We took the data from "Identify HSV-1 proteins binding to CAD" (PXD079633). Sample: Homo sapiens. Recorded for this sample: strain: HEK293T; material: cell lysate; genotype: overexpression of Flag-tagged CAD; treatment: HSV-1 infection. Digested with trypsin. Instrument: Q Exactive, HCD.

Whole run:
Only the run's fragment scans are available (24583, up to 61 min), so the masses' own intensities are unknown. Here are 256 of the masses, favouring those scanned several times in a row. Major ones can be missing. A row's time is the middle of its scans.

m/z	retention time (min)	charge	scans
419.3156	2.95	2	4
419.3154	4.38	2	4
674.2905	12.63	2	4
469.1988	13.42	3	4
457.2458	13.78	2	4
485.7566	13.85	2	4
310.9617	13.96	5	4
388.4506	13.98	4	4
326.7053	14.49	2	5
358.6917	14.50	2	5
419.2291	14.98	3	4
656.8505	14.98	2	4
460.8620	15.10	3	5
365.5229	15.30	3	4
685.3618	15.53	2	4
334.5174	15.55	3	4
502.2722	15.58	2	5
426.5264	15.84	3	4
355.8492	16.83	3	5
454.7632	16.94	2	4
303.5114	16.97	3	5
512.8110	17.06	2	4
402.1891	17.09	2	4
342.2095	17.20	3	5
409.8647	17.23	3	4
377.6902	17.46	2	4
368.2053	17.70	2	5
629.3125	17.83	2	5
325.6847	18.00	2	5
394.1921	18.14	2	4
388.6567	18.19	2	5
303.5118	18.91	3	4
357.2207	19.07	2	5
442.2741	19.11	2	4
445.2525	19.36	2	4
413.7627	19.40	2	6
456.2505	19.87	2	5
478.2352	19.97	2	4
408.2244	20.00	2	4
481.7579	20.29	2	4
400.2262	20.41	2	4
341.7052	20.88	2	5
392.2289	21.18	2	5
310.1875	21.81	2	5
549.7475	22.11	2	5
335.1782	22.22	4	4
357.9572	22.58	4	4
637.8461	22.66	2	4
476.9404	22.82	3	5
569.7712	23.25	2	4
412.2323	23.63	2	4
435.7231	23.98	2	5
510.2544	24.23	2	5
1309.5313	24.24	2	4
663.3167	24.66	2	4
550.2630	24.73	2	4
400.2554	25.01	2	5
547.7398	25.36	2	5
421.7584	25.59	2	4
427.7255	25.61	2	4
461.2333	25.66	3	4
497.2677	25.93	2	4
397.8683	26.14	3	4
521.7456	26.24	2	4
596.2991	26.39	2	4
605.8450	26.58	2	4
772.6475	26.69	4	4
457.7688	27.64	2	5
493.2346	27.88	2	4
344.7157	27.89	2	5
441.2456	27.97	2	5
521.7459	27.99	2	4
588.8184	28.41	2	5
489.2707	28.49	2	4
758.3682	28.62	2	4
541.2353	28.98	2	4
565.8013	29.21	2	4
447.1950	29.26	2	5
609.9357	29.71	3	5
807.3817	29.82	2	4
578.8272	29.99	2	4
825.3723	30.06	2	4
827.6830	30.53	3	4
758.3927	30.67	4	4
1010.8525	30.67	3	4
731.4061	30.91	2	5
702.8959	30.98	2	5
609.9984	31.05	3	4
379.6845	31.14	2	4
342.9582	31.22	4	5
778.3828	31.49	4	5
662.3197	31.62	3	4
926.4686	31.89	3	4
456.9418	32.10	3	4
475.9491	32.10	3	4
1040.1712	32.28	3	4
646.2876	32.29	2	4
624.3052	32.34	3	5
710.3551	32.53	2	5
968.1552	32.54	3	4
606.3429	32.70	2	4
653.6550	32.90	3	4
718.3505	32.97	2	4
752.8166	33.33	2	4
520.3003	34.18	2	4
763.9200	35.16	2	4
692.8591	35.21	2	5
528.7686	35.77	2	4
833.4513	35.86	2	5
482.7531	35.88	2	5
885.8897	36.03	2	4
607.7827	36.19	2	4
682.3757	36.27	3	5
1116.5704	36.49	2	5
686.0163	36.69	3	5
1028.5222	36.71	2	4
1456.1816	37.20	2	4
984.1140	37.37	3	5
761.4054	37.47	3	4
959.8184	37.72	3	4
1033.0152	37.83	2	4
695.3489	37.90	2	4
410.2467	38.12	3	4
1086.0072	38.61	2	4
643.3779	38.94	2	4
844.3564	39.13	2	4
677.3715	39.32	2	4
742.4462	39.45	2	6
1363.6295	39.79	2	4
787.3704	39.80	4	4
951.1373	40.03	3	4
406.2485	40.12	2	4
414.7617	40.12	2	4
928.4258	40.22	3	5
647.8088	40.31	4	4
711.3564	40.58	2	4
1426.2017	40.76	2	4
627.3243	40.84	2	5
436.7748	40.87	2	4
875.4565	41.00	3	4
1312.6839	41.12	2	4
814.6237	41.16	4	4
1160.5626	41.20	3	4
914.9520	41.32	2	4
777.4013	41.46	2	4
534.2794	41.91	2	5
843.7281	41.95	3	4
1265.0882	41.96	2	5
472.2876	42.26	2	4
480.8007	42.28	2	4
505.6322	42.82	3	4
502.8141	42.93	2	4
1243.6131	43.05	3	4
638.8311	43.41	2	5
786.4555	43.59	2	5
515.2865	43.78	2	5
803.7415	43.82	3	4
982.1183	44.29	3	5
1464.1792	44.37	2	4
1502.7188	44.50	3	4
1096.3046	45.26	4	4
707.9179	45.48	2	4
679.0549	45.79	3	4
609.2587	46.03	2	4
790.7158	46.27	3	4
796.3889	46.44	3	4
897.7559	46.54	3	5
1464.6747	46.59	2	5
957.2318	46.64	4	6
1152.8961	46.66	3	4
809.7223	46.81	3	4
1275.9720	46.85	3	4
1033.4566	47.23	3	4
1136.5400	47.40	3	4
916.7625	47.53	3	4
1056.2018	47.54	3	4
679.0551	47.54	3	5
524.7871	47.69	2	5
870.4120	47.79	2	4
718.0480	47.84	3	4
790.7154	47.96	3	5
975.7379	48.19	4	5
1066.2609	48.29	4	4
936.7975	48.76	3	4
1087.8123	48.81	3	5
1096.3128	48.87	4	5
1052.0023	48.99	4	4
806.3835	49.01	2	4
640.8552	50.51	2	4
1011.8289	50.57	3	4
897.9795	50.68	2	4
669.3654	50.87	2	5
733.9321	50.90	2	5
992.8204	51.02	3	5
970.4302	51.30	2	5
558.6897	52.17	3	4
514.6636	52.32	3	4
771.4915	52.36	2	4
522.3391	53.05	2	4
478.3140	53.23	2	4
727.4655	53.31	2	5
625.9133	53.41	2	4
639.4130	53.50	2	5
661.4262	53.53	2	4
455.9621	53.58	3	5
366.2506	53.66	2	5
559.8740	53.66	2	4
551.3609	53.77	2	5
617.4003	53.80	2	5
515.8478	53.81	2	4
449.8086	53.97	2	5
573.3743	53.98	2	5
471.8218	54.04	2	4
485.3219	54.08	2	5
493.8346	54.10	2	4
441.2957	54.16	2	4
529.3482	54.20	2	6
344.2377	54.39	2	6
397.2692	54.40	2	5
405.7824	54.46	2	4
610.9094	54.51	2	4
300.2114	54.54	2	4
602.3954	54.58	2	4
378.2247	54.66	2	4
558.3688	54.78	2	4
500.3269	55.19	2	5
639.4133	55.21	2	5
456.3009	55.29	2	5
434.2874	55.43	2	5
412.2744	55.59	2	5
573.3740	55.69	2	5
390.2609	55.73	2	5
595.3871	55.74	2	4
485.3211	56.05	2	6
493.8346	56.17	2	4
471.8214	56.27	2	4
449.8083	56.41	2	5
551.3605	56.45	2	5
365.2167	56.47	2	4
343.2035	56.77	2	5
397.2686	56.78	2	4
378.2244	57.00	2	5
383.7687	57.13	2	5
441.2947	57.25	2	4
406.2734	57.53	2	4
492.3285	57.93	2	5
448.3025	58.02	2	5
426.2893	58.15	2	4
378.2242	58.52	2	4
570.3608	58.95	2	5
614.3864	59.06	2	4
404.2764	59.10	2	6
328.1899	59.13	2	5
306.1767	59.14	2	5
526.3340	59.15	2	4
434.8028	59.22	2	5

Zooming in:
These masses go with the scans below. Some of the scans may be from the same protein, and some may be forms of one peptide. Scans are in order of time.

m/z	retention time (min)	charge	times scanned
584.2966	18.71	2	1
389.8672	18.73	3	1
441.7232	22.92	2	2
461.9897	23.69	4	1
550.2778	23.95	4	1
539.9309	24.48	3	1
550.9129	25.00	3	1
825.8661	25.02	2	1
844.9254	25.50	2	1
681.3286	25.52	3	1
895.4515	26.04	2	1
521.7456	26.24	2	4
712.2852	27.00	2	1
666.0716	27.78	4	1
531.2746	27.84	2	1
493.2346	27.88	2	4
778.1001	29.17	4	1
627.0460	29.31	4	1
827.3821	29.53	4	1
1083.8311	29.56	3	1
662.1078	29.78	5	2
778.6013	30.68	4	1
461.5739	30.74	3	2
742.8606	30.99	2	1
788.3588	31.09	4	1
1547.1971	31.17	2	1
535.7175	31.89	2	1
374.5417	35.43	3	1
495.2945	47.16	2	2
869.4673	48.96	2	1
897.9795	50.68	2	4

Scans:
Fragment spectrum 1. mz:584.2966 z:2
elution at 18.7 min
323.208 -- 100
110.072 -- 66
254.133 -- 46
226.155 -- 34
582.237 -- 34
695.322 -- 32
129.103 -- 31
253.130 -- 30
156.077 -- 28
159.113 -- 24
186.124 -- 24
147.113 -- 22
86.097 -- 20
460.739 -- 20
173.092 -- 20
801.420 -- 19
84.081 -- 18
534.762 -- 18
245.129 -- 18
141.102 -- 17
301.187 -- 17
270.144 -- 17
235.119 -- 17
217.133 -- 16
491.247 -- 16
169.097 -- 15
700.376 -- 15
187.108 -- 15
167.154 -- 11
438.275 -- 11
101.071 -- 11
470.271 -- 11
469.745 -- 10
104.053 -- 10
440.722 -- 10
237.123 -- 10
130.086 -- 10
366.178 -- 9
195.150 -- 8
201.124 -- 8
Explained peaks: 582.237 (y5), 695.322 (y6), 129.103 (y1-H2O), 159.113 (a2), 147.113 (y1), 86.097 (immonium L/I), 84.081 (immonium K-NH3), 534.762 (y9^2), 270.144 (b3-H2O), 491.247 (y8^2), 169.097 (b2-H2O), 187.108 (b2), 104.053 (immonium M), 440.722 (y7^2), 130.086 (y1-NH3)
ID: VSTK(+57.02)IGSC(+57.02)MK 90%
Protein: Multifunctional protein CAD (CAD, P27708)

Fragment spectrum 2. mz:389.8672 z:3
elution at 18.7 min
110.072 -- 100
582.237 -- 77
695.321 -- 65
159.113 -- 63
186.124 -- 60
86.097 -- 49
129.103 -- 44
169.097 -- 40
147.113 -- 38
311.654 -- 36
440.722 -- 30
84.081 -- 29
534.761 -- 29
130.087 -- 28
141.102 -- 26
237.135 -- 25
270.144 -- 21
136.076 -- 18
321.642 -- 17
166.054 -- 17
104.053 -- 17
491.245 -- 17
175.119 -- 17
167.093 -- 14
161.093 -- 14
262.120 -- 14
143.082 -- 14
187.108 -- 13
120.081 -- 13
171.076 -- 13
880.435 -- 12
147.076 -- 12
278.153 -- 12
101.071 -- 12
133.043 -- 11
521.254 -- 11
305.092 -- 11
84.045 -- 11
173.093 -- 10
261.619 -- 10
The same neutral mass as scan 1, in a different charge state and at about the same time. Shared peaks include scan 1's b2, y1, y5, y6, y7^2, y8^2 and y9^2.
Explained peaks: 582.237 (y5), 695.321 (y6), 159.113 (a2), 86.097 (immonium L/I), 129.103 (y1-H2O), 169.097 (b2-H2O), 147.113 (y1), 440.722 (y7^2), 84.081 (immonium K-NH3), 534.761 (y9^2), 130.087 (y1-NH3), 237.135 (b4^2), 270.144 (b3-H2O), 104.053 (immonium M), 491.245 (y8^2), 187.108 (b2), 880.435 (y7), 278.153 (y2), 133.043 (immonium C(cam)), 305.092 (int GSC(+57.02))
ID: VSTK(+57.02)IGSC(+57.02)MK 90%
Protein: Multifunctional protein CAD (CAD, P27708)

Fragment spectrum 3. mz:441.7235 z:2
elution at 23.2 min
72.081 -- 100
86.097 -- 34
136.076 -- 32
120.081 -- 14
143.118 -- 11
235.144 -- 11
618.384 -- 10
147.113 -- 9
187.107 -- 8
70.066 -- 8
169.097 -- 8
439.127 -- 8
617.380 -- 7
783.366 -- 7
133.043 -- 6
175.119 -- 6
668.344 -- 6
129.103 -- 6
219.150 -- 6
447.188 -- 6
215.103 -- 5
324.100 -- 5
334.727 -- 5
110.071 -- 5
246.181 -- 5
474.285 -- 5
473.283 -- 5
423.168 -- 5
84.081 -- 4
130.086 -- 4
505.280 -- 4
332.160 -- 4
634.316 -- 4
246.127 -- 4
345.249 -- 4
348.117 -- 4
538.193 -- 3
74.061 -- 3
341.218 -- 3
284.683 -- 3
Explained peaks: 72.081 (immonium V), 136.076 (immonium Y), 147.113 (y1), 187.107 (a2), 439.127 (int DYC(+57.02)), 783.366 (y6), 133.043 (immonium C(cam)), 668.344 (y5), 129.103 (y1-H2O), 215.103 (b2), 324.100 (int YC(+57.02)), 246.181 (y2), 423.168 (int YC(+57.02)V), 84.081 (immonium K-NH3), 130.086 (y1-NH3), 505.280 (y4), 345.249 (y3), 538.193 (b4)
ID: VDYC(+57.02)VVK 99%
Protein: Multifunctional protein CAD (CAD, P27708)

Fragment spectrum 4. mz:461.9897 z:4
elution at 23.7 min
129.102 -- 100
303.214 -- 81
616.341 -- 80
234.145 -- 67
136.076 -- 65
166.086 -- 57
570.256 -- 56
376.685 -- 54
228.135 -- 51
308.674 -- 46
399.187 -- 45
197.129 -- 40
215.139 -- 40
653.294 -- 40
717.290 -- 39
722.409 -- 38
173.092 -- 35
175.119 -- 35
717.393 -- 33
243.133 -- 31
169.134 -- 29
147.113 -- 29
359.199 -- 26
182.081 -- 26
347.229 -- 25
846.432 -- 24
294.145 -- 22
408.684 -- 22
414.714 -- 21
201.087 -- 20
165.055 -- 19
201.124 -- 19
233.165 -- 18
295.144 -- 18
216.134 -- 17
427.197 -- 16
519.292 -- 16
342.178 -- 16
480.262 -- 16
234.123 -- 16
Explained peaks: 303.214 (y2), 616.341 (y5), 308.674 (y5^2), 399.187 (int PVSD), 175.119 (y1), 717.393 (y6), 359.199 (y6^2), 846.432 (y7), 414.714 (y7-H2O^2), 519.292 (y4), 480.262 (y8^2)
ID: VKPVSDMELETPTDKR 90%
Protein: Multifunctional protein CAD (CAD, P27708)

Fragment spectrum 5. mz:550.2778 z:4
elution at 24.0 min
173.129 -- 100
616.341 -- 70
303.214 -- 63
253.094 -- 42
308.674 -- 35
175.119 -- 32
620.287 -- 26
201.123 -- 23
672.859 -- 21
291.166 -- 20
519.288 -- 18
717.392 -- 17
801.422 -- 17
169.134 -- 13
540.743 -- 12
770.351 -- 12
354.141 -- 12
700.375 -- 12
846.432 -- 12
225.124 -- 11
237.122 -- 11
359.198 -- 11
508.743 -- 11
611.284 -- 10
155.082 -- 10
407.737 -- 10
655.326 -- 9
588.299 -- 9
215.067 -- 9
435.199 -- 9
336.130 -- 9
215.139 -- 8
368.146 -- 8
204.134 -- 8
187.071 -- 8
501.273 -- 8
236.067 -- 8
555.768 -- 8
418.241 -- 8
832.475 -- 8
Compared with scan 4, the neutral mass is about 353.15 Da heavier. The peaks in common include scan 4's y1, y2, y4, y5, y5^2, y6, y6^2 and y7.
Explained peaks: 173.129 (int TV-CO), 616.341 (y5), 303.214 (y2), 253.094 (b2), 308.674 (y5^2), 175.119 (y1), 620.287 (b11^2), 201.123 (int TV), 519.288 (y4), 717.392 (y6), 354.141 (b3), 846.432 (y7), 359.198 (y6^2), 611.284 (b11-H2O^2), 435.199 (b4-H2O), 336.130 (b3-H2O), 501.273 (y4-H2O), 555.768 (b10^2), 418.241 (y3)
ID: DHTVKPVSDMELETPTDKR 90%
Protein: Multifunctional protein CAD (CAD, P27708)

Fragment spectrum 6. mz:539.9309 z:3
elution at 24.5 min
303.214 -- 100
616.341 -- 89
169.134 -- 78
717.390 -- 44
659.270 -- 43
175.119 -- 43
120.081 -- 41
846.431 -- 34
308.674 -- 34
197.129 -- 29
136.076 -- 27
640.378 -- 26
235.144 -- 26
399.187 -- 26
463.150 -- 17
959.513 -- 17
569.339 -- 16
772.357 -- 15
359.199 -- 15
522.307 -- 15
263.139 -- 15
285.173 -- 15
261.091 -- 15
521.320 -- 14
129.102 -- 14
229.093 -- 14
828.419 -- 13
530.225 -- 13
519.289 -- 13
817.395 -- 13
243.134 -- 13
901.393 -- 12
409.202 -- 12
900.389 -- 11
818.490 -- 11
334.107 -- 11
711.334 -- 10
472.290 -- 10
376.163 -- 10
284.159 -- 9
Relative to scan 4, this peptide measures about 227.16 Da lighter. Shared peaks include scan 4's y1, y2, y4, y5, y5^2, y6, y6^2 and y7.
Explained peaks: 303.214 (y2), 616.341 (y5), 169.134 (a2), 717.390 (y6), 659.270 (b6), 175.119 (y1), 846.431 (y7), 308.674 (y5^2), 197.129 (b2), 399.187 (b4), 463.150 (int SDME), 959.513 (y8), 772.357 (b7), 359.199 (y6^2), 261.091 (int ME), 828.419 (y7-H2O), 530.225 (b5), 519.289 (y4), 243.134 (int EL), 901.393 (b8), 334.107 (int SDM), 711.334 (y12^2), 284.159 (b3)
ID: PVSDMELETPTDKR 99%
Protein: Multifunctional protein CAD (CAD, P27708)

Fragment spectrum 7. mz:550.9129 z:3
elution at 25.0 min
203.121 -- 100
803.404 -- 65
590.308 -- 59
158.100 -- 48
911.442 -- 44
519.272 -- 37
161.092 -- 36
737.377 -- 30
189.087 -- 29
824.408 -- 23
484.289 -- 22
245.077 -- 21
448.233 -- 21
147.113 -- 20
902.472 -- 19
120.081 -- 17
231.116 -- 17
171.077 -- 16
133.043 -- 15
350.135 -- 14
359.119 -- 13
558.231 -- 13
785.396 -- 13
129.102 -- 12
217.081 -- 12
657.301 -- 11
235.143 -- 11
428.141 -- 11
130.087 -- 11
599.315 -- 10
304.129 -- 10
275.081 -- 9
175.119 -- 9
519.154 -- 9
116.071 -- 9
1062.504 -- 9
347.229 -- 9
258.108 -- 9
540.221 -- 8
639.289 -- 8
Explained peaks: 203.121 (a2), 803.404 (y7), 484.289 (y4), 147.113 (y1), 902.472 (y8), 120.081 (immonium F), 231.116 (b2), 133.043 (immonium C(cam)), 359.119 (int DEN), 785.396 (y7-H2O), 129.102 (y1-H2O), 130.087 (y1-NH3), 599.315 (y5), 519.154 (int DENC(+57.02)), 1062.504 (y9), 347.229 (y3)
ID: MVDENC(+57.02)VGFDHTVK 99%
Protein: Multifunctional protein CAD (CAD, P27708)

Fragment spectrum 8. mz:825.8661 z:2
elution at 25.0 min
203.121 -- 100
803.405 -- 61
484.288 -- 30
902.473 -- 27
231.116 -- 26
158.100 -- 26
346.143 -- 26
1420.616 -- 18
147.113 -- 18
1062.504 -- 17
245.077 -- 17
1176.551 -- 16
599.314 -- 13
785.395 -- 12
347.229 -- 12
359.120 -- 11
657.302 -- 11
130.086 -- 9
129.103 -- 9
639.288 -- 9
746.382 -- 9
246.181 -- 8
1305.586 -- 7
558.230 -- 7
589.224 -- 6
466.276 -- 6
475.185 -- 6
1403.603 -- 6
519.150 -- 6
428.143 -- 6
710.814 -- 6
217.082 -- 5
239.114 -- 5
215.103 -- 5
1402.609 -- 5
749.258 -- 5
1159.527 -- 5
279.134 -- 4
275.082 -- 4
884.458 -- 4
Same neutral mass as scan 7, in a different charge state and at about the same time. Shared peaks include that scan's b2, y1, y3, y4, y5, y7, y8 and y9.
Explained peaks: 203.121 (a2), 803.405 (y7), 484.288 (y4), 902.473 (y8), 231.116 (b2), 346.143 (b3), 1420.616 (y12), 147.113 (y1), 1062.504 (y9), 245.077 (int DE), 1176.551 (y10), 599.314 (y5), 785.395 (y7-H2O), 347.229 (y3), 359.120 (int DEN), 130.086 (y1-NH3), 129.103 (y1-H2O), 746.382 (y6), 246.181 (y2), 1305.586 (y11), 589.224 (b5), 466.276 (y4-H2O), 475.185 (b4), 1403.603 (y12-H2O+i), 519.150 (int DENC(+57.02)), 710.814 (y12^2), 217.082 (int DE-CO), 239.114 (int HT), 215.103 (int VD), 1402.609 (y12-H2O), 749.258 (b6), 1159.527 (y10-NH3), 275.082 (int NC(+57.02)), 884.458 (y8-H2O)
ID: MVDENC(+57.02)VGFDHTVK 99%
Protein: Multifunctional protein CAD (CAD, P27708)

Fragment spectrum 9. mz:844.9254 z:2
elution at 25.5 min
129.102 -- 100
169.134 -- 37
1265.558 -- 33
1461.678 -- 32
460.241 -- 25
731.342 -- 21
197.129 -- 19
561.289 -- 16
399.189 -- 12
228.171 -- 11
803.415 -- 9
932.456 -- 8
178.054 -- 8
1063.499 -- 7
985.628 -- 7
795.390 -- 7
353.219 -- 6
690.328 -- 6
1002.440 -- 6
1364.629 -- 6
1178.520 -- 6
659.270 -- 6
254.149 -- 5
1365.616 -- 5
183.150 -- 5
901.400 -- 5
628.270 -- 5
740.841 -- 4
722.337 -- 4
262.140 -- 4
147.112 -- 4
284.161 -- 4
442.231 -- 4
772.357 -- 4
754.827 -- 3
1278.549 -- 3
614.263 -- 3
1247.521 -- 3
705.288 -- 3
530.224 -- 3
Relative to scan 4, the neutral mass is about 156.09 Da lighter. Shifted by that mass: that scan's y5 to 460.241 (y4 here), y6 to 561.289 (y5 here), y7 to 690.328 (y6 here).
Explained peaks: 129.102 (y1-H2O), 169.134 (int PV-CO), 1265.558 (y11), 1461.678 (y13), 460.241 (y4), 731.342 (y13^2), 197.129 (int PV), 561.289 (y5), 399.189 (int PVSD), 228.171 (b2), 803.415 (y7), 932.456 (y8), 1063.499 (y9), 795.390 (y14^2), 690.328 (y6), 1364.629 (y12), 1178.520 (y10), 659.270 (int PVSDME), 722.337 (y13-H2O^2), 262.140 (y2), 147.112 (y1), 284.161 (int PVS), 442.231 (y4-H2O)
ID: VKPVSDMELETPTDK 99%
Protein: Multifunctional protein CAD (CAD, P27708)

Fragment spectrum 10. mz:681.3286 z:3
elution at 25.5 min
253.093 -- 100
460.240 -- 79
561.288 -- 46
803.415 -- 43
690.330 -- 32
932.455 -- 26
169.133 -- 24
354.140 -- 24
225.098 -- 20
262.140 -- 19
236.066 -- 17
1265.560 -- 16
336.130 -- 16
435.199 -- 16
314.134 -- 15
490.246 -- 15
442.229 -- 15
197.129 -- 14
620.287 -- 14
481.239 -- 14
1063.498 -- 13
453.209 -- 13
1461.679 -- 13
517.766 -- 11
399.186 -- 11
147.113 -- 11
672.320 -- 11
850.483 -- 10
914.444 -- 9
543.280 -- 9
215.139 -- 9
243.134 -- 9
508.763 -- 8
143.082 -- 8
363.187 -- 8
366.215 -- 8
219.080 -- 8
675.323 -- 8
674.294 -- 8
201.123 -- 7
Relative to scan 5, the neutral mass is about 156.12 Da lighter. Shared peaks include scan 5's b2, b3 and b11^2. Moved by the same mass: scan 5's y6 to 561.288 (y5 here), y7 to 690.330 (y6 here).
Explained peaks: 253.093 (b2), 460.240 (y4), 561.288 (y5), 803.415 (y7), 690.330 (y6), 932.455 (y8), 169.133 (int PV-CO), 354.140 (b3), 225.098 (a2), 262.140 (y2), 1265.560 (y11), 336.130 (b3-H2O), 435.199 (b4-H2O), 314.134 (int PTD), 490.246 (b9^2), 442.229 (y4-H2O), 197.129 (int PV), 620.287 (b11^2), 481.239 (b9-H2O^2), 1063.498 (y9), 453.209 (b4), 1461.679 (y13), 399.186 (int PVSD), 147.113 (y1), 672.320 (y6-H2O), 914.444 (y8-H2O), 543.280 (y5-H2O), 215.139 (int EL-CO), 243.134 (int EL), 363.187 (y3), 675.323 (parent-H2O^3), 201.123 (int TV)
ID: DHTVKPVSDMELETPTDK 99%
Protein: Multifunctional protein CAD (CAD, P27708)

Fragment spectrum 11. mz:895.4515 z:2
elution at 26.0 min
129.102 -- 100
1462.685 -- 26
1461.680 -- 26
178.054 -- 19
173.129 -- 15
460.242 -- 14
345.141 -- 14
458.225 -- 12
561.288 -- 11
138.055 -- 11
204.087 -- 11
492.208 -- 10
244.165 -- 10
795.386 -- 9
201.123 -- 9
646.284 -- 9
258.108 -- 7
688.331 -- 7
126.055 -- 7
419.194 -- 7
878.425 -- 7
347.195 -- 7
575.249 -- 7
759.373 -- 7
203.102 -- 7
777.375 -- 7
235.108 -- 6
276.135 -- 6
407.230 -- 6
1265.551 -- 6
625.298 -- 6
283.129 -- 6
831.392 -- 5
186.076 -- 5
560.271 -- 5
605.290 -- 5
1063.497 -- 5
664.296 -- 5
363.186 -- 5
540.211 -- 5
Against scan 9, the neutral mass is about 101.05 Da heavier. Recurring here: that scan's y4, y5, y9, y11, y13 and y14^2. Shifted by that mass: that scan's y2 to 363.186 (y3 here).
Explained peaks: 129.102 (y1-H2O), 1462.685 (y13+i), 1461.680 (y13), 173.129 (a2), 460.242 (y4), 458.225 (y8-NH3^2), 561.288 (y5), 795.386 (y14^2), 201.123 (b2), 1265.551 (y11), 1063.497 (y9), 363.186 (y3)
ID: TVKPVSDMELETPTDK 90%
Protein: Multifunctional protein CAD (CAD, P27708)

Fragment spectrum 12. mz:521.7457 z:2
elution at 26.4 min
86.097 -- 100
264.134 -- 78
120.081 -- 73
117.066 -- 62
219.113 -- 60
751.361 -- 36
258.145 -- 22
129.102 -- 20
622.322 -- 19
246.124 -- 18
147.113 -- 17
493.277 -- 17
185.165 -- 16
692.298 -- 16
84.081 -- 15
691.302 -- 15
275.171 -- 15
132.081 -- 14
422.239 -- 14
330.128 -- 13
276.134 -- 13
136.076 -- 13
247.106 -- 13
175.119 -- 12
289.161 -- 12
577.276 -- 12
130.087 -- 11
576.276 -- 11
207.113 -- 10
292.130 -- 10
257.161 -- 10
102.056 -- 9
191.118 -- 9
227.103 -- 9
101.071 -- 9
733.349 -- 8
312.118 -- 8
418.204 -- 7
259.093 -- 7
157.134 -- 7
Explained peaks: 264.134 (a2), 120.081 (immonium F), 117.066 (a1), 219.113 (int AF), 751.361 (y6), 258.145 (y2-NH3), 129.102 (y1-H2O), 622.322 (y5), 147.113 (y1), 493.277 (y4), 84.081 (immonium K-NH3), 275.171 (y2), 422.239 (y3), 330.128 (int EEA), 276.134 (int FQ), 130.087 (y1-NH3), 292.130 (b2), 257.161 (y2-H2O), 102.056 (immonium E), 191.118 (int AF-CO), 101.071 (immonium Q), 733.349 (y6-H2O), 312.118 (int EEA-H2O), 259.093 (int EE)
ID: (+57.02)-SFEEAFQK 65%
Protein: Multifunctional protein CAD (CAD, P27708), if the peptide is right

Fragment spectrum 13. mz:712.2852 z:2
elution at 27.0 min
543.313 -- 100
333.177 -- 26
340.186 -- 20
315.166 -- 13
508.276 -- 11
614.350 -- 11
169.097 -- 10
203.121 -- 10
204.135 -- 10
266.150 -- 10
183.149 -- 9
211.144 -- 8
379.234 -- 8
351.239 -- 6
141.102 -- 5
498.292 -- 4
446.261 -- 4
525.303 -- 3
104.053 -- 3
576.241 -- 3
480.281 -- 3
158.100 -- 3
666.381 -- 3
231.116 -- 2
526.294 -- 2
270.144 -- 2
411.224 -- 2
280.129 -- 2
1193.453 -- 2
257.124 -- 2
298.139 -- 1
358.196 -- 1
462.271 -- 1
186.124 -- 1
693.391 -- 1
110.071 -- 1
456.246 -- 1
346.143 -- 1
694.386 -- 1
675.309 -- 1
Relative to scan 7, this peptide measures about 227.16 Da lighter. Recurring here: scan 7's b2. Moved by the same mass: scan 7's y4 to 257.124 (y2 here), y7 to 576.241 (y5 here), y8 to 675.309 (y6 here).
Explained peaks: 203.121 (a2), 104.053 (immonium M), 576.241 (y5), 231.116 (b2), 1193.453 (y10), 257.124 (y2), 110.071 (immonium H), 346.143 (b3), 675.309 (y6)
ID: MVDENC(+57.02)VGFDHT 85%
Protein: Multifunctional protein CAD (CAD, P27708)

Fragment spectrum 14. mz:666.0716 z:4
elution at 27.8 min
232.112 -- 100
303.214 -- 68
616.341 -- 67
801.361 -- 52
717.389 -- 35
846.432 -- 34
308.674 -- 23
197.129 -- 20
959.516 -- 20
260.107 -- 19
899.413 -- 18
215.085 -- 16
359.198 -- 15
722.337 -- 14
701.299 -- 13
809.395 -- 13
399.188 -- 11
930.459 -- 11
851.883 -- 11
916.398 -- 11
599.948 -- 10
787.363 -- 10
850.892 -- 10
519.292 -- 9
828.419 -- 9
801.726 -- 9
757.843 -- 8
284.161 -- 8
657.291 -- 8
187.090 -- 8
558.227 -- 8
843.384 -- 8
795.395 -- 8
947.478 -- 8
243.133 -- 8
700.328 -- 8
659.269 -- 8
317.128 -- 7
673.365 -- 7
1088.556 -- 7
Relative to scan 5, this peptide measures about 463.18 Da heavier. Shared peaks include scan 5's y2, y4, y5, y5^2, y6, y6^2 and y7. Moved by the same mass, divided by the ion's charge: that scan's b10^2 to 787.363 (b14^2 here), b11^2 to 851.883 (b15^2 here).
Explained peaks: 232.112 (a2), 303.214 (y2), 616.341 (y5), 717.389 (y6), 846.432 (y7), 308.674 (y5^2), 197.129 (int PV), 959.516 (y8), 260.107 (b2), 899.413 (b16-H2O^2), 359.198 (y6^2), 809.395 (y14^2), 399.188 (int PVSD), 851.883 (b15^2), 916.398 (b8), 787.363 (b14^2), 519.292 (y4), 828.419 (y7-H2O), 284.161 (int PVS), 243.133 (int EL), 659.269 (int PVSDME), 317.128 (b3), 1088.556 (y9)
ID: C(+57.02)VGFDHTVKPVSDMELETPTDKR 99%
Protein: Multifunctional protein CAD (CAD, P27708)

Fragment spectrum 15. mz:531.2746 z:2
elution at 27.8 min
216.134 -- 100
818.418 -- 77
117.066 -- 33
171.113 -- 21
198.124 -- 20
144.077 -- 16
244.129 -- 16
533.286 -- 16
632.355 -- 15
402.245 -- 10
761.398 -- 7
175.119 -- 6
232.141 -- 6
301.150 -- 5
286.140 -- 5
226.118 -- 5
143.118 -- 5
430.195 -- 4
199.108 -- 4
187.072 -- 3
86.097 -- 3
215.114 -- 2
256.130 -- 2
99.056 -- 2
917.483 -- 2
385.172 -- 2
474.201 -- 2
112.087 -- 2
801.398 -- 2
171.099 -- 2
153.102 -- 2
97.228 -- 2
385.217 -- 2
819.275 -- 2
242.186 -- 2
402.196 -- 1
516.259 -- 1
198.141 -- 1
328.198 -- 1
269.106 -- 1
Explained peaks: 216.134 (a2), 818.418 (y8), 117.066 (a1), 171.113 (int GI), 244.129 (b2), 533.286 (y5), 632.355 (y6), 402.245 (y4), 761.398 (y7), 175.119 (y1), 232.141 (y2), 301.150 (b3), 286.140 (int VGE), 226.118 (b2-H2O), 143.118 (int GI-CO), 430.195 (b4), 187.072 (int GE), 86.097 (immonium L/I), 215.114 (y2-NH3), 917.483 (y9), 112.087 (immonium R-NH3), 801.398 (y8-NH3), 385.217 (y4-NH3), 402.196 (a4), 516.259 (y5-NH3), 328.198 (y3-NH3)
ID: (+57.02)-SVGEVMGIGR 85%
Protein: Multifunctional protein CAD (CAD, P27708)

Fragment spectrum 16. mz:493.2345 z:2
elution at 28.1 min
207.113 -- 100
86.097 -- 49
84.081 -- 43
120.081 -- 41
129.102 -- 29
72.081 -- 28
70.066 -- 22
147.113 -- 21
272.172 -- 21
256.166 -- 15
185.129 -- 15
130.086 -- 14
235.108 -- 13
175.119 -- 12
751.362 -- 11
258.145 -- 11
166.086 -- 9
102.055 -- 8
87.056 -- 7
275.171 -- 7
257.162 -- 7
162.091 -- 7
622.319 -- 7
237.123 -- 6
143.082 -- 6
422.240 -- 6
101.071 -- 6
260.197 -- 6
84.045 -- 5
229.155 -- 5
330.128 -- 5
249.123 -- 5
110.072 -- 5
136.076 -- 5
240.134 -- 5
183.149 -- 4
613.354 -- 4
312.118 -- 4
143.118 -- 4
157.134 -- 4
Explained peaks: 207.113 (a2), 84.081 (immonium K-NH3), 120.081 (immonium F), 129.102 (y1-H2O), 147.113 (y1), 130.086 (y1-NH3), 235.108 (b2), 751.362 (y6), 258.145 (y2-NH3), 102.055 (immonium E), 275.171 (y2), 257.162 (y2-H2O), 622.319 (y5), 422.240 (y3), 101.071 (immonium Q), 84.045 (immonium E-H2O), 330.128 (int EEA), 312.118 (int EEA-H2O)
ID: SFEEAFQK 99%
Protein: Multifunctional protein CAD (CAD, P27708)

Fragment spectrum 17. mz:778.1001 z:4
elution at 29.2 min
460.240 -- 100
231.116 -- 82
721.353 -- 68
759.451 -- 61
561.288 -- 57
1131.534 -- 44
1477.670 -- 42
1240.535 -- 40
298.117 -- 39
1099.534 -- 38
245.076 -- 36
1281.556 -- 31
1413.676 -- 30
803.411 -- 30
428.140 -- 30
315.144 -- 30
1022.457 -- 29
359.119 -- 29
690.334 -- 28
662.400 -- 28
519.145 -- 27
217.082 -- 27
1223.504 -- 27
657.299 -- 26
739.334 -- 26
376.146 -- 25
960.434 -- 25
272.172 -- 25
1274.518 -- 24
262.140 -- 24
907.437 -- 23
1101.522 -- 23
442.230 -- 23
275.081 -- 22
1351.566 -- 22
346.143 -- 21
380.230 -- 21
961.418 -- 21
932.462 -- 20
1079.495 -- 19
Relative to scan 10, the neutral mass is about 1067.41 Da heavier. Shared peaks include scan 10's y2, y4, y5, y6, y7 and y8.
Explained peaks: 460.240 (y4), 231.116 (b2), 561.288 (y5), 1131.534 (y20^2), 1477.670 (y13), 1099.534 (y20-CH4SO^2), 245.076 (int DE), 1281.556 (y11), 1413.676 (y13-CH4SO), 803.411 (y7), 359.119 (int DEN), 690.334 (y6), 217.082 (int TD), 739.334 (y13^2), 960.434 (y25^3), 262.140 (y2), 442.230 (y4-H2O), 275.081 (int NC(+57.02)), 346.143 (b3), 932.462 (y8), 1079.495 (y9)
ID: MVDENC(+57.02)VGFDHTVKPVSDM(+15.99)ELETPTDK 90%
Protein: Multifunctional protein CAD (CAD, P27708)

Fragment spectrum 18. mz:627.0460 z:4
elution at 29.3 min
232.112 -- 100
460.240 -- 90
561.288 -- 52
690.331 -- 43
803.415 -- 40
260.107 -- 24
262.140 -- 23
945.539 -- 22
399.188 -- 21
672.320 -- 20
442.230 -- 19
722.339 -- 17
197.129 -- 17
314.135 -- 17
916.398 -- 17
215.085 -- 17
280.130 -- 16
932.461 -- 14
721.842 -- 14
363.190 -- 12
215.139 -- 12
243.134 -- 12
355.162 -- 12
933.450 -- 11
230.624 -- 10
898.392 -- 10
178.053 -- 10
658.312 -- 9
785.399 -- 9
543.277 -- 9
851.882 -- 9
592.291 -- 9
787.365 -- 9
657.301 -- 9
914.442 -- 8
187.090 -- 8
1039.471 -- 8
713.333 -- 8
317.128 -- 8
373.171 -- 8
Compared with scan 14, this peptide measures about 156.10 Da lighter. The peaks in common include scan 14's b2, b3, b8, b14^2 and b15^2. Moved by the same mass, divided by the ion's charge: scan 14's y4 to 363.190 (y3 here), y5 to 460.240 (y4 here), y5^2 to 230.624 (y4^2 here), y6 to 561.288 (y5 here), y7 to 690.331 (y6 here).
Explained peaks: 232.112 (a2), 460.240 (y4), 561.288 (y5), 690.331 (y6), 803.415 (y7), 260.107 (b2), 262.140 (y2), 399.188 (int PVSD), 672.320 (y6-H2O), 442.230 (y4-H2O), 722.339 (y13-H2O^2), 197.129 (int PV), 314.135 (int PTD), 916.398 (b8), 932.461 (y8), 721.842 (b13^2), 363.190 (y3), 215.139 (int EL-CO), 243.134 (int EL), 230.624 (y4^2), 898.392 (b8-H2O), 785.399 (y7-H2O), 543.277 (y5-H2O), 851.882 (b15^2), 787.365 (b14^2), 914.442 (y8-H2O), 713.333 (b13-NH3^2), 317.128 (b3)
ID: C(+57.02)VGFDHTVKPVSDMELETPTDK 99%
Protein: Multifunctional protein CAD (CAD, P27708)

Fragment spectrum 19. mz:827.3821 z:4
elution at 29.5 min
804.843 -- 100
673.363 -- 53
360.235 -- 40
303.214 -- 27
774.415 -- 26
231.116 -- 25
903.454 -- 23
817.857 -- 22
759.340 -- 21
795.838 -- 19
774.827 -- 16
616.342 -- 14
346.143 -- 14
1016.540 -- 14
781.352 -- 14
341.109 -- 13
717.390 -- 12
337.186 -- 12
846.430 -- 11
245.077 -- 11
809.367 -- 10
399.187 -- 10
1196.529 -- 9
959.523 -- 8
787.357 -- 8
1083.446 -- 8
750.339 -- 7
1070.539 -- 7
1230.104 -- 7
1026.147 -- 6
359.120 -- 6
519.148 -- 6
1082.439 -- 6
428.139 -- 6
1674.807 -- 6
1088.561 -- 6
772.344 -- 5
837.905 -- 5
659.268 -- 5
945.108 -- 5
Explained peaks: 673.363 (y5), 360.235 (y2), 774.415 (y6), 231.116 (b2), 903.454 (y7), 346.143 (b3), 1016.540 (y8), 341.109 (int DEN-H2O), 337.186 (y5^2), 399.187 (int PVSD), 1070.539 (y18^2), 1230.104 (y21^2), 1026.147 (y26^3), 359.120 (int DEN), 519.148 (int DENC(+57.02)), 1674.807 (y14), 837.905 (y14^2), 659.268 (int PVSDME)
ID: MVDENC(+57.02)VGFDHTVKPVSDMELETPTDK(+57.02)R 30%; or MVDENC(+57.02)VGFDHTVKPVSDMELETPTD(+57.02)KR 5%
Too few site-determining ions to place the modification firmly.
Protein: Multifunctional protein CAD (CAD, P27708), if the peptide is right

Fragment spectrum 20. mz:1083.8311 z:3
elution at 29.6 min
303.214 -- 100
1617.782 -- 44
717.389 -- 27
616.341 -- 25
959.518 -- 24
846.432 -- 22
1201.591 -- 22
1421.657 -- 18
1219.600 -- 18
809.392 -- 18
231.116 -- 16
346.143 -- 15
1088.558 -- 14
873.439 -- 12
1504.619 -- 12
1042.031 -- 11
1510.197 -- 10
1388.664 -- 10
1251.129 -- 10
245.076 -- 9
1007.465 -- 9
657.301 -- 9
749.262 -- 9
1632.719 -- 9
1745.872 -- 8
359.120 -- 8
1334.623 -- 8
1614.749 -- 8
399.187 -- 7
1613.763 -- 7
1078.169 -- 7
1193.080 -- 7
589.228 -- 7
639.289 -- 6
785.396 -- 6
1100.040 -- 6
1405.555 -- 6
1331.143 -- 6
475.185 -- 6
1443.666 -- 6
Against scan 14, the neutral mass is about 588.21 Da heavier. The peaks in common include scan 14's y2, y5, y6, y7, y8, y9 and y14^2. Shifted by that mass: scan 14's b8 to 1504.619 (b13 here).
Explained peaks: 303.214 (y2), 1617.782 (y14), 717.389 (y6), 616.341 (y5), 959.518 (y8), 846.432 (y7), 1201.591 (y21^2), 1421.657 (y12), 1219.600 (y10), 809.392 (y14^2), 231.116 (b2), 346.143 (b3), 1088.558 (y9), 873.439 (y15^2), 1504.619 (b13), 1042.031 (y18^2), 1510.197 (y26^2), 1251.129 (y22^2), 245.076 (int DE), 749.262 (b6), 1632.719 (b14), 1745.872 (y15), 359.120 (int DEN), 1334.623 (y11), 399.187 (int PVSD), 1193.080 (y21-NH3^2), 589.228 (b5), 1405.555 (b12), 1331.143 (y23^2), 475.185 (b4), 1443.666 (y25-H2O^2)
ID: MVDENC(+57.02)VGFDHTVKPVSDMELETPTDKR 99%
Protein: Multifunctional protein CAD (CAD, P27708)

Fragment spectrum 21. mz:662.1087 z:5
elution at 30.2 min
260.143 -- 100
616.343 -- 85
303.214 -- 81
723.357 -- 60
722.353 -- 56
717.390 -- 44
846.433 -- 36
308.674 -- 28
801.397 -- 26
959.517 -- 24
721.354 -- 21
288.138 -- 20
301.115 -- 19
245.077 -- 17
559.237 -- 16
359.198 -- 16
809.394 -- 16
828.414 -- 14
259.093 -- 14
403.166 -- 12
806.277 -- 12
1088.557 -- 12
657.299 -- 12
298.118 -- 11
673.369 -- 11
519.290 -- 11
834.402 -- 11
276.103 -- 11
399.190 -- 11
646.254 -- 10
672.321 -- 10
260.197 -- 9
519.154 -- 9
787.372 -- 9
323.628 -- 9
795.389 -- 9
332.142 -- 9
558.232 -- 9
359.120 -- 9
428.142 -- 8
Explained peaks: 616.343 (y5), 303.214 (y2), 717.390 (y6), 846.433 (y7), 308.674 (y5^2), 801.397 (y21^3), 959.517 (y8), 288.138 (b2), 245.077 (int DE), 359.198 (y6^2), 809.394 (y14^2), 828.414 (y7-H2O), 403.166 (b3), 806.277 (b6), 1088.557 (y9), 519.290 (y4), 399.190 (int PVSD), 646.254 (b5), 519.154 (int DENC(+57.02)), 359.120 (int DEN)
ID: (+57.02)-MVDENC(+57.02)VGFDHTVKPVSDMELETPTDKR 40%
Protein: Multifunctional protein CAD (CAD, P27708), if the peptide is right

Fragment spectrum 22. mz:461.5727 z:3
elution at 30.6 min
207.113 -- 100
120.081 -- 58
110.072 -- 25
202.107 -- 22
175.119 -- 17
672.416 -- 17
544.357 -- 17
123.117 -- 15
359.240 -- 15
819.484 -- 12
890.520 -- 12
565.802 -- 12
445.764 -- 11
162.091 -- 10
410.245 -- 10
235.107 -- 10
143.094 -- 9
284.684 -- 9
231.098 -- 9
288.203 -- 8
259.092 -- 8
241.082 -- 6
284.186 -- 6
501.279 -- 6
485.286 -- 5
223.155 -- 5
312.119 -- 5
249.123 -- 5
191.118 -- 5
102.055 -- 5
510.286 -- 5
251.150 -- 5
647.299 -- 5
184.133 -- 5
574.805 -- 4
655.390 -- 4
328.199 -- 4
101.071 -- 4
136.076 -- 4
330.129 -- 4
Relative to scan 16, this peptide measures about 397.24 Da heavier. Recurring here: scan 16's b2. Moved by the same mass: that scan's y1 to 544.357 (y4 here), y2 to 672.416 (y5 here), y3 to 819.484 (y6 here).
Explained peaks: 207.113 (a2), 120.081 (immonium F), 175.119 (y1), 672.416 (y5), 544.357 (y4), 359.240 (y3), 819.484 (y6), 890.520 (y7), 565.802 (y9-H2O^2), 445.764 (y7^2), 410.245 (y6^2), 235.107 (b2), 231.098 (int EE-CO), 288.203 (y2), 259.092 (int EE), 241.082 (int EE-H2O), 501.279 (y8-H2O^2), 312.119 (int EEA-H2O), 102.055 (immonium E), 510.286 (y8^2), 574.805 (y9^2), 655.390 (y5-NH3), 328.199 (y5-NH3^2), 101.071 (immonium Q), 330.129 (int EEA)
ID: SFEEAFQK(+57.02)ALR 90%
Protein: Multifunctional protein CAD (CAD, P27708)

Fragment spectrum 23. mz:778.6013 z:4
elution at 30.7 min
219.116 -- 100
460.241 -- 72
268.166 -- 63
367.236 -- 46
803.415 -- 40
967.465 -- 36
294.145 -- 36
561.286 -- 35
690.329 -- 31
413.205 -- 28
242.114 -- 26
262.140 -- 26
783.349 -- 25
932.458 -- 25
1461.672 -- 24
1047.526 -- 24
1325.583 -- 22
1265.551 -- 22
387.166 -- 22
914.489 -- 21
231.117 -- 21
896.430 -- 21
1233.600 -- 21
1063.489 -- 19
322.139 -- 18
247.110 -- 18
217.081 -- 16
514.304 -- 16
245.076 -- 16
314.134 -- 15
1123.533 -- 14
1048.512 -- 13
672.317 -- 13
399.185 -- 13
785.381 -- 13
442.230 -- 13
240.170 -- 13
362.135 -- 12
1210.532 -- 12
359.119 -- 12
Explained peaks: 219.116 (a2), 460.241 (y4), 803.415 (y7), 561.286 (y5), 690.329 (y6), 262.140 (y2), 932.458 (y8), 1461.672 (y13), 1325.583 (b23^2), 1265.551 (y11), 1063.489 (y9), 247.110 (b2), 217.081 (int TD), 245.076 (int DE), 314.134 (int PTD), 1123.533 (y20^2), 672.317 (y6-H2O), 399.185 (int PVSD), 442.230 (y4-H2O), 362.135 (b3), 1210.532 (b21^2), 359.119 (int DEN)
ID: M(+15.99)VDENC(+57.02)VGFDHTVKPVSDMELETPTDK with an M+2 precursor 90%
Protein: Multifunctional protein CAD (CAD, P27708)

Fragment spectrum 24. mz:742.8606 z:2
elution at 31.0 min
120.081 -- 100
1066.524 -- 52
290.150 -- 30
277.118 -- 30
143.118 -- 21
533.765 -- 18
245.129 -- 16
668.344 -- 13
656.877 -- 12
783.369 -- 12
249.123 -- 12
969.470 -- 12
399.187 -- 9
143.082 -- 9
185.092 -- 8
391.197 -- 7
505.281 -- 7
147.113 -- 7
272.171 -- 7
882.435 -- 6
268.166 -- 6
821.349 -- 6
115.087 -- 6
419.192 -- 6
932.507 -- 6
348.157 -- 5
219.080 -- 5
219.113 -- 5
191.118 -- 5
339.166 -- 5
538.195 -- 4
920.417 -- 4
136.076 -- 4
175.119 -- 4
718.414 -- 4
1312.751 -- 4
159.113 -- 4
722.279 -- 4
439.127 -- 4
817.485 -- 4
Compared with scan 3, this peptide measures about 602.27 Da heavier. The peaks in common include that scan's y1, y4, y5 and y6.
Explained peaks: 120.081 (immonium F), 1066.524 (y9), 290.150 (b3), 277.118 (int FE), 533.765 (y9^2), 668.344 (y5), 783.369 (y6), 249.123 (int FE-CO), 969.470 (y8), 399.187 (int PSVD), 143.082 (b2), 185.092 (int PS), 391.197 (a4), 505.281 (y4), 147.113 (y1), 882.435 (y7), 115.087 (a2), 419.192 (b4), 348.157 (int AFE), 219.113 (int AF), 191.118 (int AF-CO), 538.195 (int VDYC(+57.02)), 136.076 (immonium Y), 722.279 (int PSVDYC(+57.02)), 439.127 (int DYC(+57.02))
ID: AAFEPSVDYC(+57.02)VVK 99%
Protein: Multifunctional protein CAD (CAD, P27708)

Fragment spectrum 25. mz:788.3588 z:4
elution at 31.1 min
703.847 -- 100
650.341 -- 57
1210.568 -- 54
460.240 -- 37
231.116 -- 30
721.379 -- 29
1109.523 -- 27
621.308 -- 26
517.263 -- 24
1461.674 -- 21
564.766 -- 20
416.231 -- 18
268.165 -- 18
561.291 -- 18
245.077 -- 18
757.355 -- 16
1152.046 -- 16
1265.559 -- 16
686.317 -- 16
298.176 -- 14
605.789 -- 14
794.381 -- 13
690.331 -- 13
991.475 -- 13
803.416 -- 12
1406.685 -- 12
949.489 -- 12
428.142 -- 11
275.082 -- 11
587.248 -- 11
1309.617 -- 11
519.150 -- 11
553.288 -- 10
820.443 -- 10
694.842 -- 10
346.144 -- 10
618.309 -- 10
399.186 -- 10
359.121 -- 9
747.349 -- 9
Explained peaks: 460.240 (y4), 231.116 (b2), 1461.674 (y13), 561.291 (y5), 1152.046 (y20^2), 1265.559 (y11), 690.331 (y6), 803.416 (y7), 519.150 (int DENC(+57.02)), 346.144 (b3), 399.186 (int PVSD), 359.121 (int DEN)
ID: MVDENC(+57.02)VGFDHTVK(+57.02)PVSDMELETPTDK 20%; or MVDENC(+57.02)VGFDH(+57.02)TVKPVSDMELETPTDK 15%; or MVDENC(+57.02)VGFD(+57.02)HTVKPVSDMELETPTDK 5%
Too few site-determining ions to place the modification firmly.
Protein: Multifunctional protein CAD (CAD, P27708), if the peptide is right

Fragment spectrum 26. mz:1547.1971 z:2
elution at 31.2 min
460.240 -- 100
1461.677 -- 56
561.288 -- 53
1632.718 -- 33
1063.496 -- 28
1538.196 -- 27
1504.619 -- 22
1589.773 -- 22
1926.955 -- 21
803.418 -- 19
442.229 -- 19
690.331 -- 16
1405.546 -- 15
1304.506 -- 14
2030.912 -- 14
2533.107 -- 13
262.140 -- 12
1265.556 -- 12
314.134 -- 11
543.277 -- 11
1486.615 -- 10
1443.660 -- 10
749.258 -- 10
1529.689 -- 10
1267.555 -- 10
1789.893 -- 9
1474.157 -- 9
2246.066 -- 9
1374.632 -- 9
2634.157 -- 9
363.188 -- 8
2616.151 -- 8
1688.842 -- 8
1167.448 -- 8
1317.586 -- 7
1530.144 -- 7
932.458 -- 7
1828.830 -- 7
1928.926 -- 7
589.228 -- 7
Against scan 17, this peptide measures about 15.99 Da lighter. The peaks in common include scan 17's y2, y4, y5, y6, y7 and y8. Shifted by that mass: scan 17's y9 to 1063.496, y11 to 1265.556, y13 to 1461.677.
Explained peaks: 460.240 (y4), 1461.677 (y13), 561.288 (y5), 1632.718 (b14), 1063.496 (y9), 1538.196 (parent-H2O^2), 1504.619 (b13), 1589.773 (y14), 1926.955 (y17), 803.418 (y7), 442.229 (y4-H2O), 690.331 (y6), 1405.546 (b12), 1304.506 (b11), 2030.912 (b18), 2533.107 (b22), 262.140 (y2), 1265.556 (y11), 314.134 (int PTD), 543.277 (y5-H2O), 1486.615 (b13-H2O), 1443.660 (y13-H2O), 749.258 (b6), 1789.893 (y16), 1474.157 (b26^2), 2246.066 (y20), 1374.632 (y24^2), 2634.157 (b23), 363.188 (y3), 2616.151 (b23-H2O), 1688.842 (y15), 1167.448 (b10), 1317.586 (b23^2), 932.458 (y8), 1828.830 (b16), 589.228 (b5)
ID: MVDENC(+57.02)VGFDHTVKPVSDMELETPTDK 99%
Protein: Multifunctional protein CAD (CAD, P27708)

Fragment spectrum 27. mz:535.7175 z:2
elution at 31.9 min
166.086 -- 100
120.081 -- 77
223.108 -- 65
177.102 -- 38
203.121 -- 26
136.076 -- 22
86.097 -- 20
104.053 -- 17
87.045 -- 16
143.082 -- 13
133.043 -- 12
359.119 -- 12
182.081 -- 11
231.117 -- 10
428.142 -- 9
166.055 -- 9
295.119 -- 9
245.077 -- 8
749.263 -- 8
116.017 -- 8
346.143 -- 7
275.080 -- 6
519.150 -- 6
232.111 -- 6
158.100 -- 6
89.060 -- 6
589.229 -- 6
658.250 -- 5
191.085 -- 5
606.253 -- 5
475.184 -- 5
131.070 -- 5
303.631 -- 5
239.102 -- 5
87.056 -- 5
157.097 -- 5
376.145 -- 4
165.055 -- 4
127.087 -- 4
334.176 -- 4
Compared with scan 13, this peptide measures about 353.14 Da lighter. Recurring here: scan 13's b2 and b3. Moved by the same mass: that scan's y5 to 223.108 (y2 here).
Explained peaks: 166.086 (y1), 120.081 (immonium F), 223.108 (y2), 203.121 (a2), 104.053 (immonium M), 133.043 (immonium C(cam)), 359.119 (int DEN), 231.117 (b2), 245.077 (int DE), 749.263 (b6), 346.143 (b3), 275.080 (int NC(+57.02)), 519.150 (int DENC(+57.02)), 589.229 (b5), 475.184 (b4), 87.056 (immonium N), 157.097 (int VG)
ID: MVDENC(+57.02)VGF 99%
Protein: Multifunctional protein CAD (CAD, P27708)

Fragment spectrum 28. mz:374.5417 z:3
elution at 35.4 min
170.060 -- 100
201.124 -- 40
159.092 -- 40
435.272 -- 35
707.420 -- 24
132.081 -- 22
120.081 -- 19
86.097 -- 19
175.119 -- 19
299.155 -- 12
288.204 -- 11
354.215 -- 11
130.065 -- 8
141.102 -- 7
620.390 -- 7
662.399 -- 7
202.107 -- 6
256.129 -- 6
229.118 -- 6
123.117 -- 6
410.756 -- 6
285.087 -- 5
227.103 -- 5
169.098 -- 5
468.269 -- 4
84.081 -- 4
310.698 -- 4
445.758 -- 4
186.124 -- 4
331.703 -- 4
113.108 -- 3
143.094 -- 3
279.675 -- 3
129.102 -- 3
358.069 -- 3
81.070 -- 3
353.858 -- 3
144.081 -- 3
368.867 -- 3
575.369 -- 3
Explained peaks: 201.124 (int LS), 159.092 (immonium W), 435.272 (y3), 707.420 (y5), 120.081 (immonium F), 86.097 (immonium L/I), 175.119 (y1), 288.204 (y2), 354.215 (y5^2), 620.390 (y4), 229.118 (int DL), 410.756 (y6^2), 468.269 (y7^2), 310.698 (y4^2), 368.867 (parent-NH3^3)
ID: WDLSK(+57.02)FLR 90%
Protein: Multifunctional protein CAD (CAD, P27708)

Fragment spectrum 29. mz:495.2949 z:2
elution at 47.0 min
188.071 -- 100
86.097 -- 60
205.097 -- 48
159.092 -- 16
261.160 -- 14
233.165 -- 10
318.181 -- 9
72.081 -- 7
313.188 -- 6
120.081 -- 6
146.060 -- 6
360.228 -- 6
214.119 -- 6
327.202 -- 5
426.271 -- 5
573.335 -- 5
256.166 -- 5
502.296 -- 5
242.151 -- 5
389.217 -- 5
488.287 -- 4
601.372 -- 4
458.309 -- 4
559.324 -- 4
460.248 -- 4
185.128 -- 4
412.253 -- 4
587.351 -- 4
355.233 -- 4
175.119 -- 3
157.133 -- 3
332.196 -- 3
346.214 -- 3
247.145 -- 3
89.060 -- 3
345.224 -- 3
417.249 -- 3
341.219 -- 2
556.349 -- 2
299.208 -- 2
Explained peaks: 86.097 (immonium L/I), 205.097 (y1), 159.092 (immonium W), 261.160 (b2), 233.165 (a2), 318.181 (y2), 72.081 (immonium V), 313.188 (int VAAA), 120.081 (immonium F), 360.228 (b3), 214.119 (int AAA), 327.202 (int AAAL), 256.166 (int AAL), 242.151 (int VAA), 389.217 (y3), 601.372 (b6), 185.128 (int AL), 157.133 (int AL-CO), 346.214 (int FVV), 247.145 (int FV), 417.249 (int FVVA), 341.219 (int VVAA)
ID: IFVVAAALW 99%
Protein: Multifunctional protein CAD (CAD, P27708)

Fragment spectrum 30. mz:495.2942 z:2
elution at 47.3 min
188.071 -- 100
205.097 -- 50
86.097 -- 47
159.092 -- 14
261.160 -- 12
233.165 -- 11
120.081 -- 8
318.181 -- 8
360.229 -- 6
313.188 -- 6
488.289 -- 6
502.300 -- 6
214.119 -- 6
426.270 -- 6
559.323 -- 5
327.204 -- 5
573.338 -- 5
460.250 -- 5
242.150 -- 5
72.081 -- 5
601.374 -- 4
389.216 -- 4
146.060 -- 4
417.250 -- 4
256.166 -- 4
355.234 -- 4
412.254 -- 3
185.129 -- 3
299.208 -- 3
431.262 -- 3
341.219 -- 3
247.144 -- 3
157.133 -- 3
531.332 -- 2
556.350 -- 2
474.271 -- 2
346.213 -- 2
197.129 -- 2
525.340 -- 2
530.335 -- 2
The same precursor as scan 29 and at about the same time. Recurring here: scan 29's b2, b3, b6, y1, y2 and y3.
Explained peaks: 205.097 (y1), 86.097 (immonium L/I), 159.092 (immonium W), 261.160 (b2), 233.165 (a2), 120.081 (immonium F), 318.181 (y2), 360.229 (b3), 313.188 (int VAAA), 214.119 (int AAA), 327.204 (int AAAL), 460.250 (y4), 242.150 (int VAA), 72.081 (immonium V), 601.374 (b6), 389.216 (y3), 417.250 (int FVVA), 256.166 (int AAL), 185.129 (int AL), 341.219 (int VVAA), 247.144 (int FV), 157.133 (int AL-CO), 346.213 (int FVV), 530.335 (b5)
ID: IFVVAAALW 98%
Protein: Multifunctional protein CAD (CAD, P27708)

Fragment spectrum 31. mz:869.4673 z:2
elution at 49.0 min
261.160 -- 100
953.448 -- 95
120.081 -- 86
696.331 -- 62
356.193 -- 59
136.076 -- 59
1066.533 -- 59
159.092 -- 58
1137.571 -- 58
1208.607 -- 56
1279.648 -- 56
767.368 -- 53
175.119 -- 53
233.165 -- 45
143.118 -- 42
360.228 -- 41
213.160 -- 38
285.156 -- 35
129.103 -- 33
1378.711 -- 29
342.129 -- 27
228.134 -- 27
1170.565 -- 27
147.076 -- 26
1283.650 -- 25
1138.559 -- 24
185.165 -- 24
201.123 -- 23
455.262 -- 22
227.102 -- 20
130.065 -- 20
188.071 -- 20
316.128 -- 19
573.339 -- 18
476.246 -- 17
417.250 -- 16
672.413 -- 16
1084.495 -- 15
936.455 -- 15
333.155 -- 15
Against scan 29, the neutral mass is about 748.34 Da heavier. Shared peaks include scan 29's b2 and b3. Moved by the same mass: scan 29's y1 to 953.448 (y8 here), y2 to 1066.533 (y9 here), y3 to 1137.571 (y10 here).
Explained peaks: 261.160 (b2), 953.448 (y8), 120.081 (immonium F), 696.331 (y6), 136.076 (immonium Y), 1066.533 (y9), 159.092 (immonium W), 1137.571 (y10), 1208.607 (y11), 1279.648 (y12), 767.368 (y7), 175.119 (y1), 233.165 (a2), 360.228 (b3), 1378.711 (y13), 476.246 (y4), 417.250 (int FVVA), 672.413 (b7)
ID: IFVVAAALWAGYSVDR 99%
Protein: Multifunctional protein CAD (CAD, P27708)

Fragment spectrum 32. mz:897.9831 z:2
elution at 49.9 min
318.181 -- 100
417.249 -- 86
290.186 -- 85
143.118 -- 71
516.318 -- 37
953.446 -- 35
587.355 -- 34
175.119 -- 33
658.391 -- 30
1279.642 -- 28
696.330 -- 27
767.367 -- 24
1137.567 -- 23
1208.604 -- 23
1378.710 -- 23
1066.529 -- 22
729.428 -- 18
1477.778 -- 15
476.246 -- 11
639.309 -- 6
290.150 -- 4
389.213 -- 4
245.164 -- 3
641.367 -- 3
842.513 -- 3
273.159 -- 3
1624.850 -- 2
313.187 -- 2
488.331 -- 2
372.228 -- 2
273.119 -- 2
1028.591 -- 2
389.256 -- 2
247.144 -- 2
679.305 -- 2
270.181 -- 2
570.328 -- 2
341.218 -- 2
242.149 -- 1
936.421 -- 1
Compared with scan 31, this peptide measures about 57.03 Da heavier. Shared peaks include that scan's y6, y7, y8, y9, y10, y11, y12 and y13. Shifted by that mass: scan 31's b3 to 417.249, b7 to 729.428.
Explained peaks: 318.181 (b2), 417.249 (b3), 290.186 (a2), 143.118 (a1), 516.318 (b4), 953.446 (y8), 587.355 (b5), 175.119 (y1), 658.391 (b6), 1279.642 (y12), 696.330 (y6), 767.367 (y7), 1137.567 (y10), 1208.604 (y11), 1378.710 (y13), 1066.529 (y9), 729.428 (b7), 1477.778 (y14), 476.246 (y4), 639.309 (y5), 389.213 (y3), 842.513 (b8), 1624.850 (y15), 313.187 (int VAAA), 273.119 (y2-NH3), 1028.591 (b9), 389.256 (a3), 247.144 (int FV), 679.305 (y6-NH3), 270.181 (int VVA), 341.218 (int VVAA), 242.149 (int VAA), 936.421 (y8-NH3)
ID: (+57.02)-IFVVAAALWAGYSVDR 90%
Protein: Multifunctional protein CAD (CAD, P27708)

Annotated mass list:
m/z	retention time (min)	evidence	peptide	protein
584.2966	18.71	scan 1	VSTK(+57.02)IGSC(+57.02)MK	CAD
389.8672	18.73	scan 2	VSTK(+57.02)IGSC(+57.02)MK	CAD
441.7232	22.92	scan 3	VDYC(+57.02)VVK	CAD
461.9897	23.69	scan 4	VKPVSDMELETPTDKR	CAD
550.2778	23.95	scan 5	DHTVKPVSDMELETPTDKR	CAD
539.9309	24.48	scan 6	PVSDMELETPTDKR	CAD
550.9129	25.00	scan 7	MVDENC(+57.02)VGFDHTVK	CAD
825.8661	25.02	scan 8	MVDENC(+57.02)VGFDHTVK	CAD
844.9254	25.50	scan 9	VKPVSDMELETPTDK	CAD
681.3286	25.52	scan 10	DHTVKPVSDMELETPTDK	CAD
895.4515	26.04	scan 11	TVKPVSDMELETPTDK	CAD
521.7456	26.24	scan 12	(+57.02)-SFEEAFQK (uncertain)	CAD, if the peptide is right
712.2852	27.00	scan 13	MVDENC(+57.02)VGFDHT	CAD
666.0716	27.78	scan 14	C(+57.02)VGFDHTVKPVSDMELETPTDKR	CAD
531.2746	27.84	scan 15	(+57.02)-SVGEVMGIGR	CAD
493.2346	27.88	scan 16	SFEEAFQK	CAD
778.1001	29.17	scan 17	MVDENC(+57.02)VGFDHTVKPVSDM(+15.99)ELETPTDK	CAD
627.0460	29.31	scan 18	C(+57.02)VGFDHTVKPVSDMELETPTDK	CAD
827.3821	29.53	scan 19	MVDENC(+57.02)VGFDHTVKPVSDMELETPTDK(+57.02)R (only a guess)	CAD, if the peptide is right
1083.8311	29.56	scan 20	MVDENC(+57.02)VGFDHTVKPVSDMELETPTDKR	CAD
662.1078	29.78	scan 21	(+57.02)-MVDENC(+57.02)VGFDHTVKPVSDMELETPTDKR (only a guess)	CAD, if the peptide is right
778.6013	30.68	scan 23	M(+15.99)VDENC(+57.02)VGFDHTVKPVSDMELETPTDK with an M+2 precursor	CAD
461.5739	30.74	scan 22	SFEEAFQK(+57.02)ALR	CAD
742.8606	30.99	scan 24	AAFEPSVDYC(+57.02)VVK	CAD
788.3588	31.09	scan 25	MVDENC(+57.02)VGFDHTVK(+57.02)PVSDMELETPTDK (only a guess)	CAD, if the peptide is right
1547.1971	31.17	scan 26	MVDENC(+57.02)VGFDHTVKPVSDMELETPTDK	CAD
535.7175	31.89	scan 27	MVDENC(+57.02)VGF	CAD
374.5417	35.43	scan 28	WDLSK(+57.02)FLR	CAD
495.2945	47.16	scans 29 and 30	IFVVAAALW	CAD
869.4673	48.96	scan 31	IFVVAAALWAGYSVDR	CAD
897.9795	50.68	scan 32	(+57.02)-IFVVAAALWAGYSVDR	CAD

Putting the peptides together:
- Scans 1, 2, 3, 4, 5, 6, 7, 8, 9, 10, 11, 13, 14, 15, 16, 17, 18, 20, 22, 23, 24, 26, 27, 28, 29, 30, 31 and 32: 22 peptides of Multifunctional protein CAD (CAD, P27708). These scans cover residues 727-739 and 743-825 of its 2225 residues. Scans 12, 19, 21 and 25 may belong here too.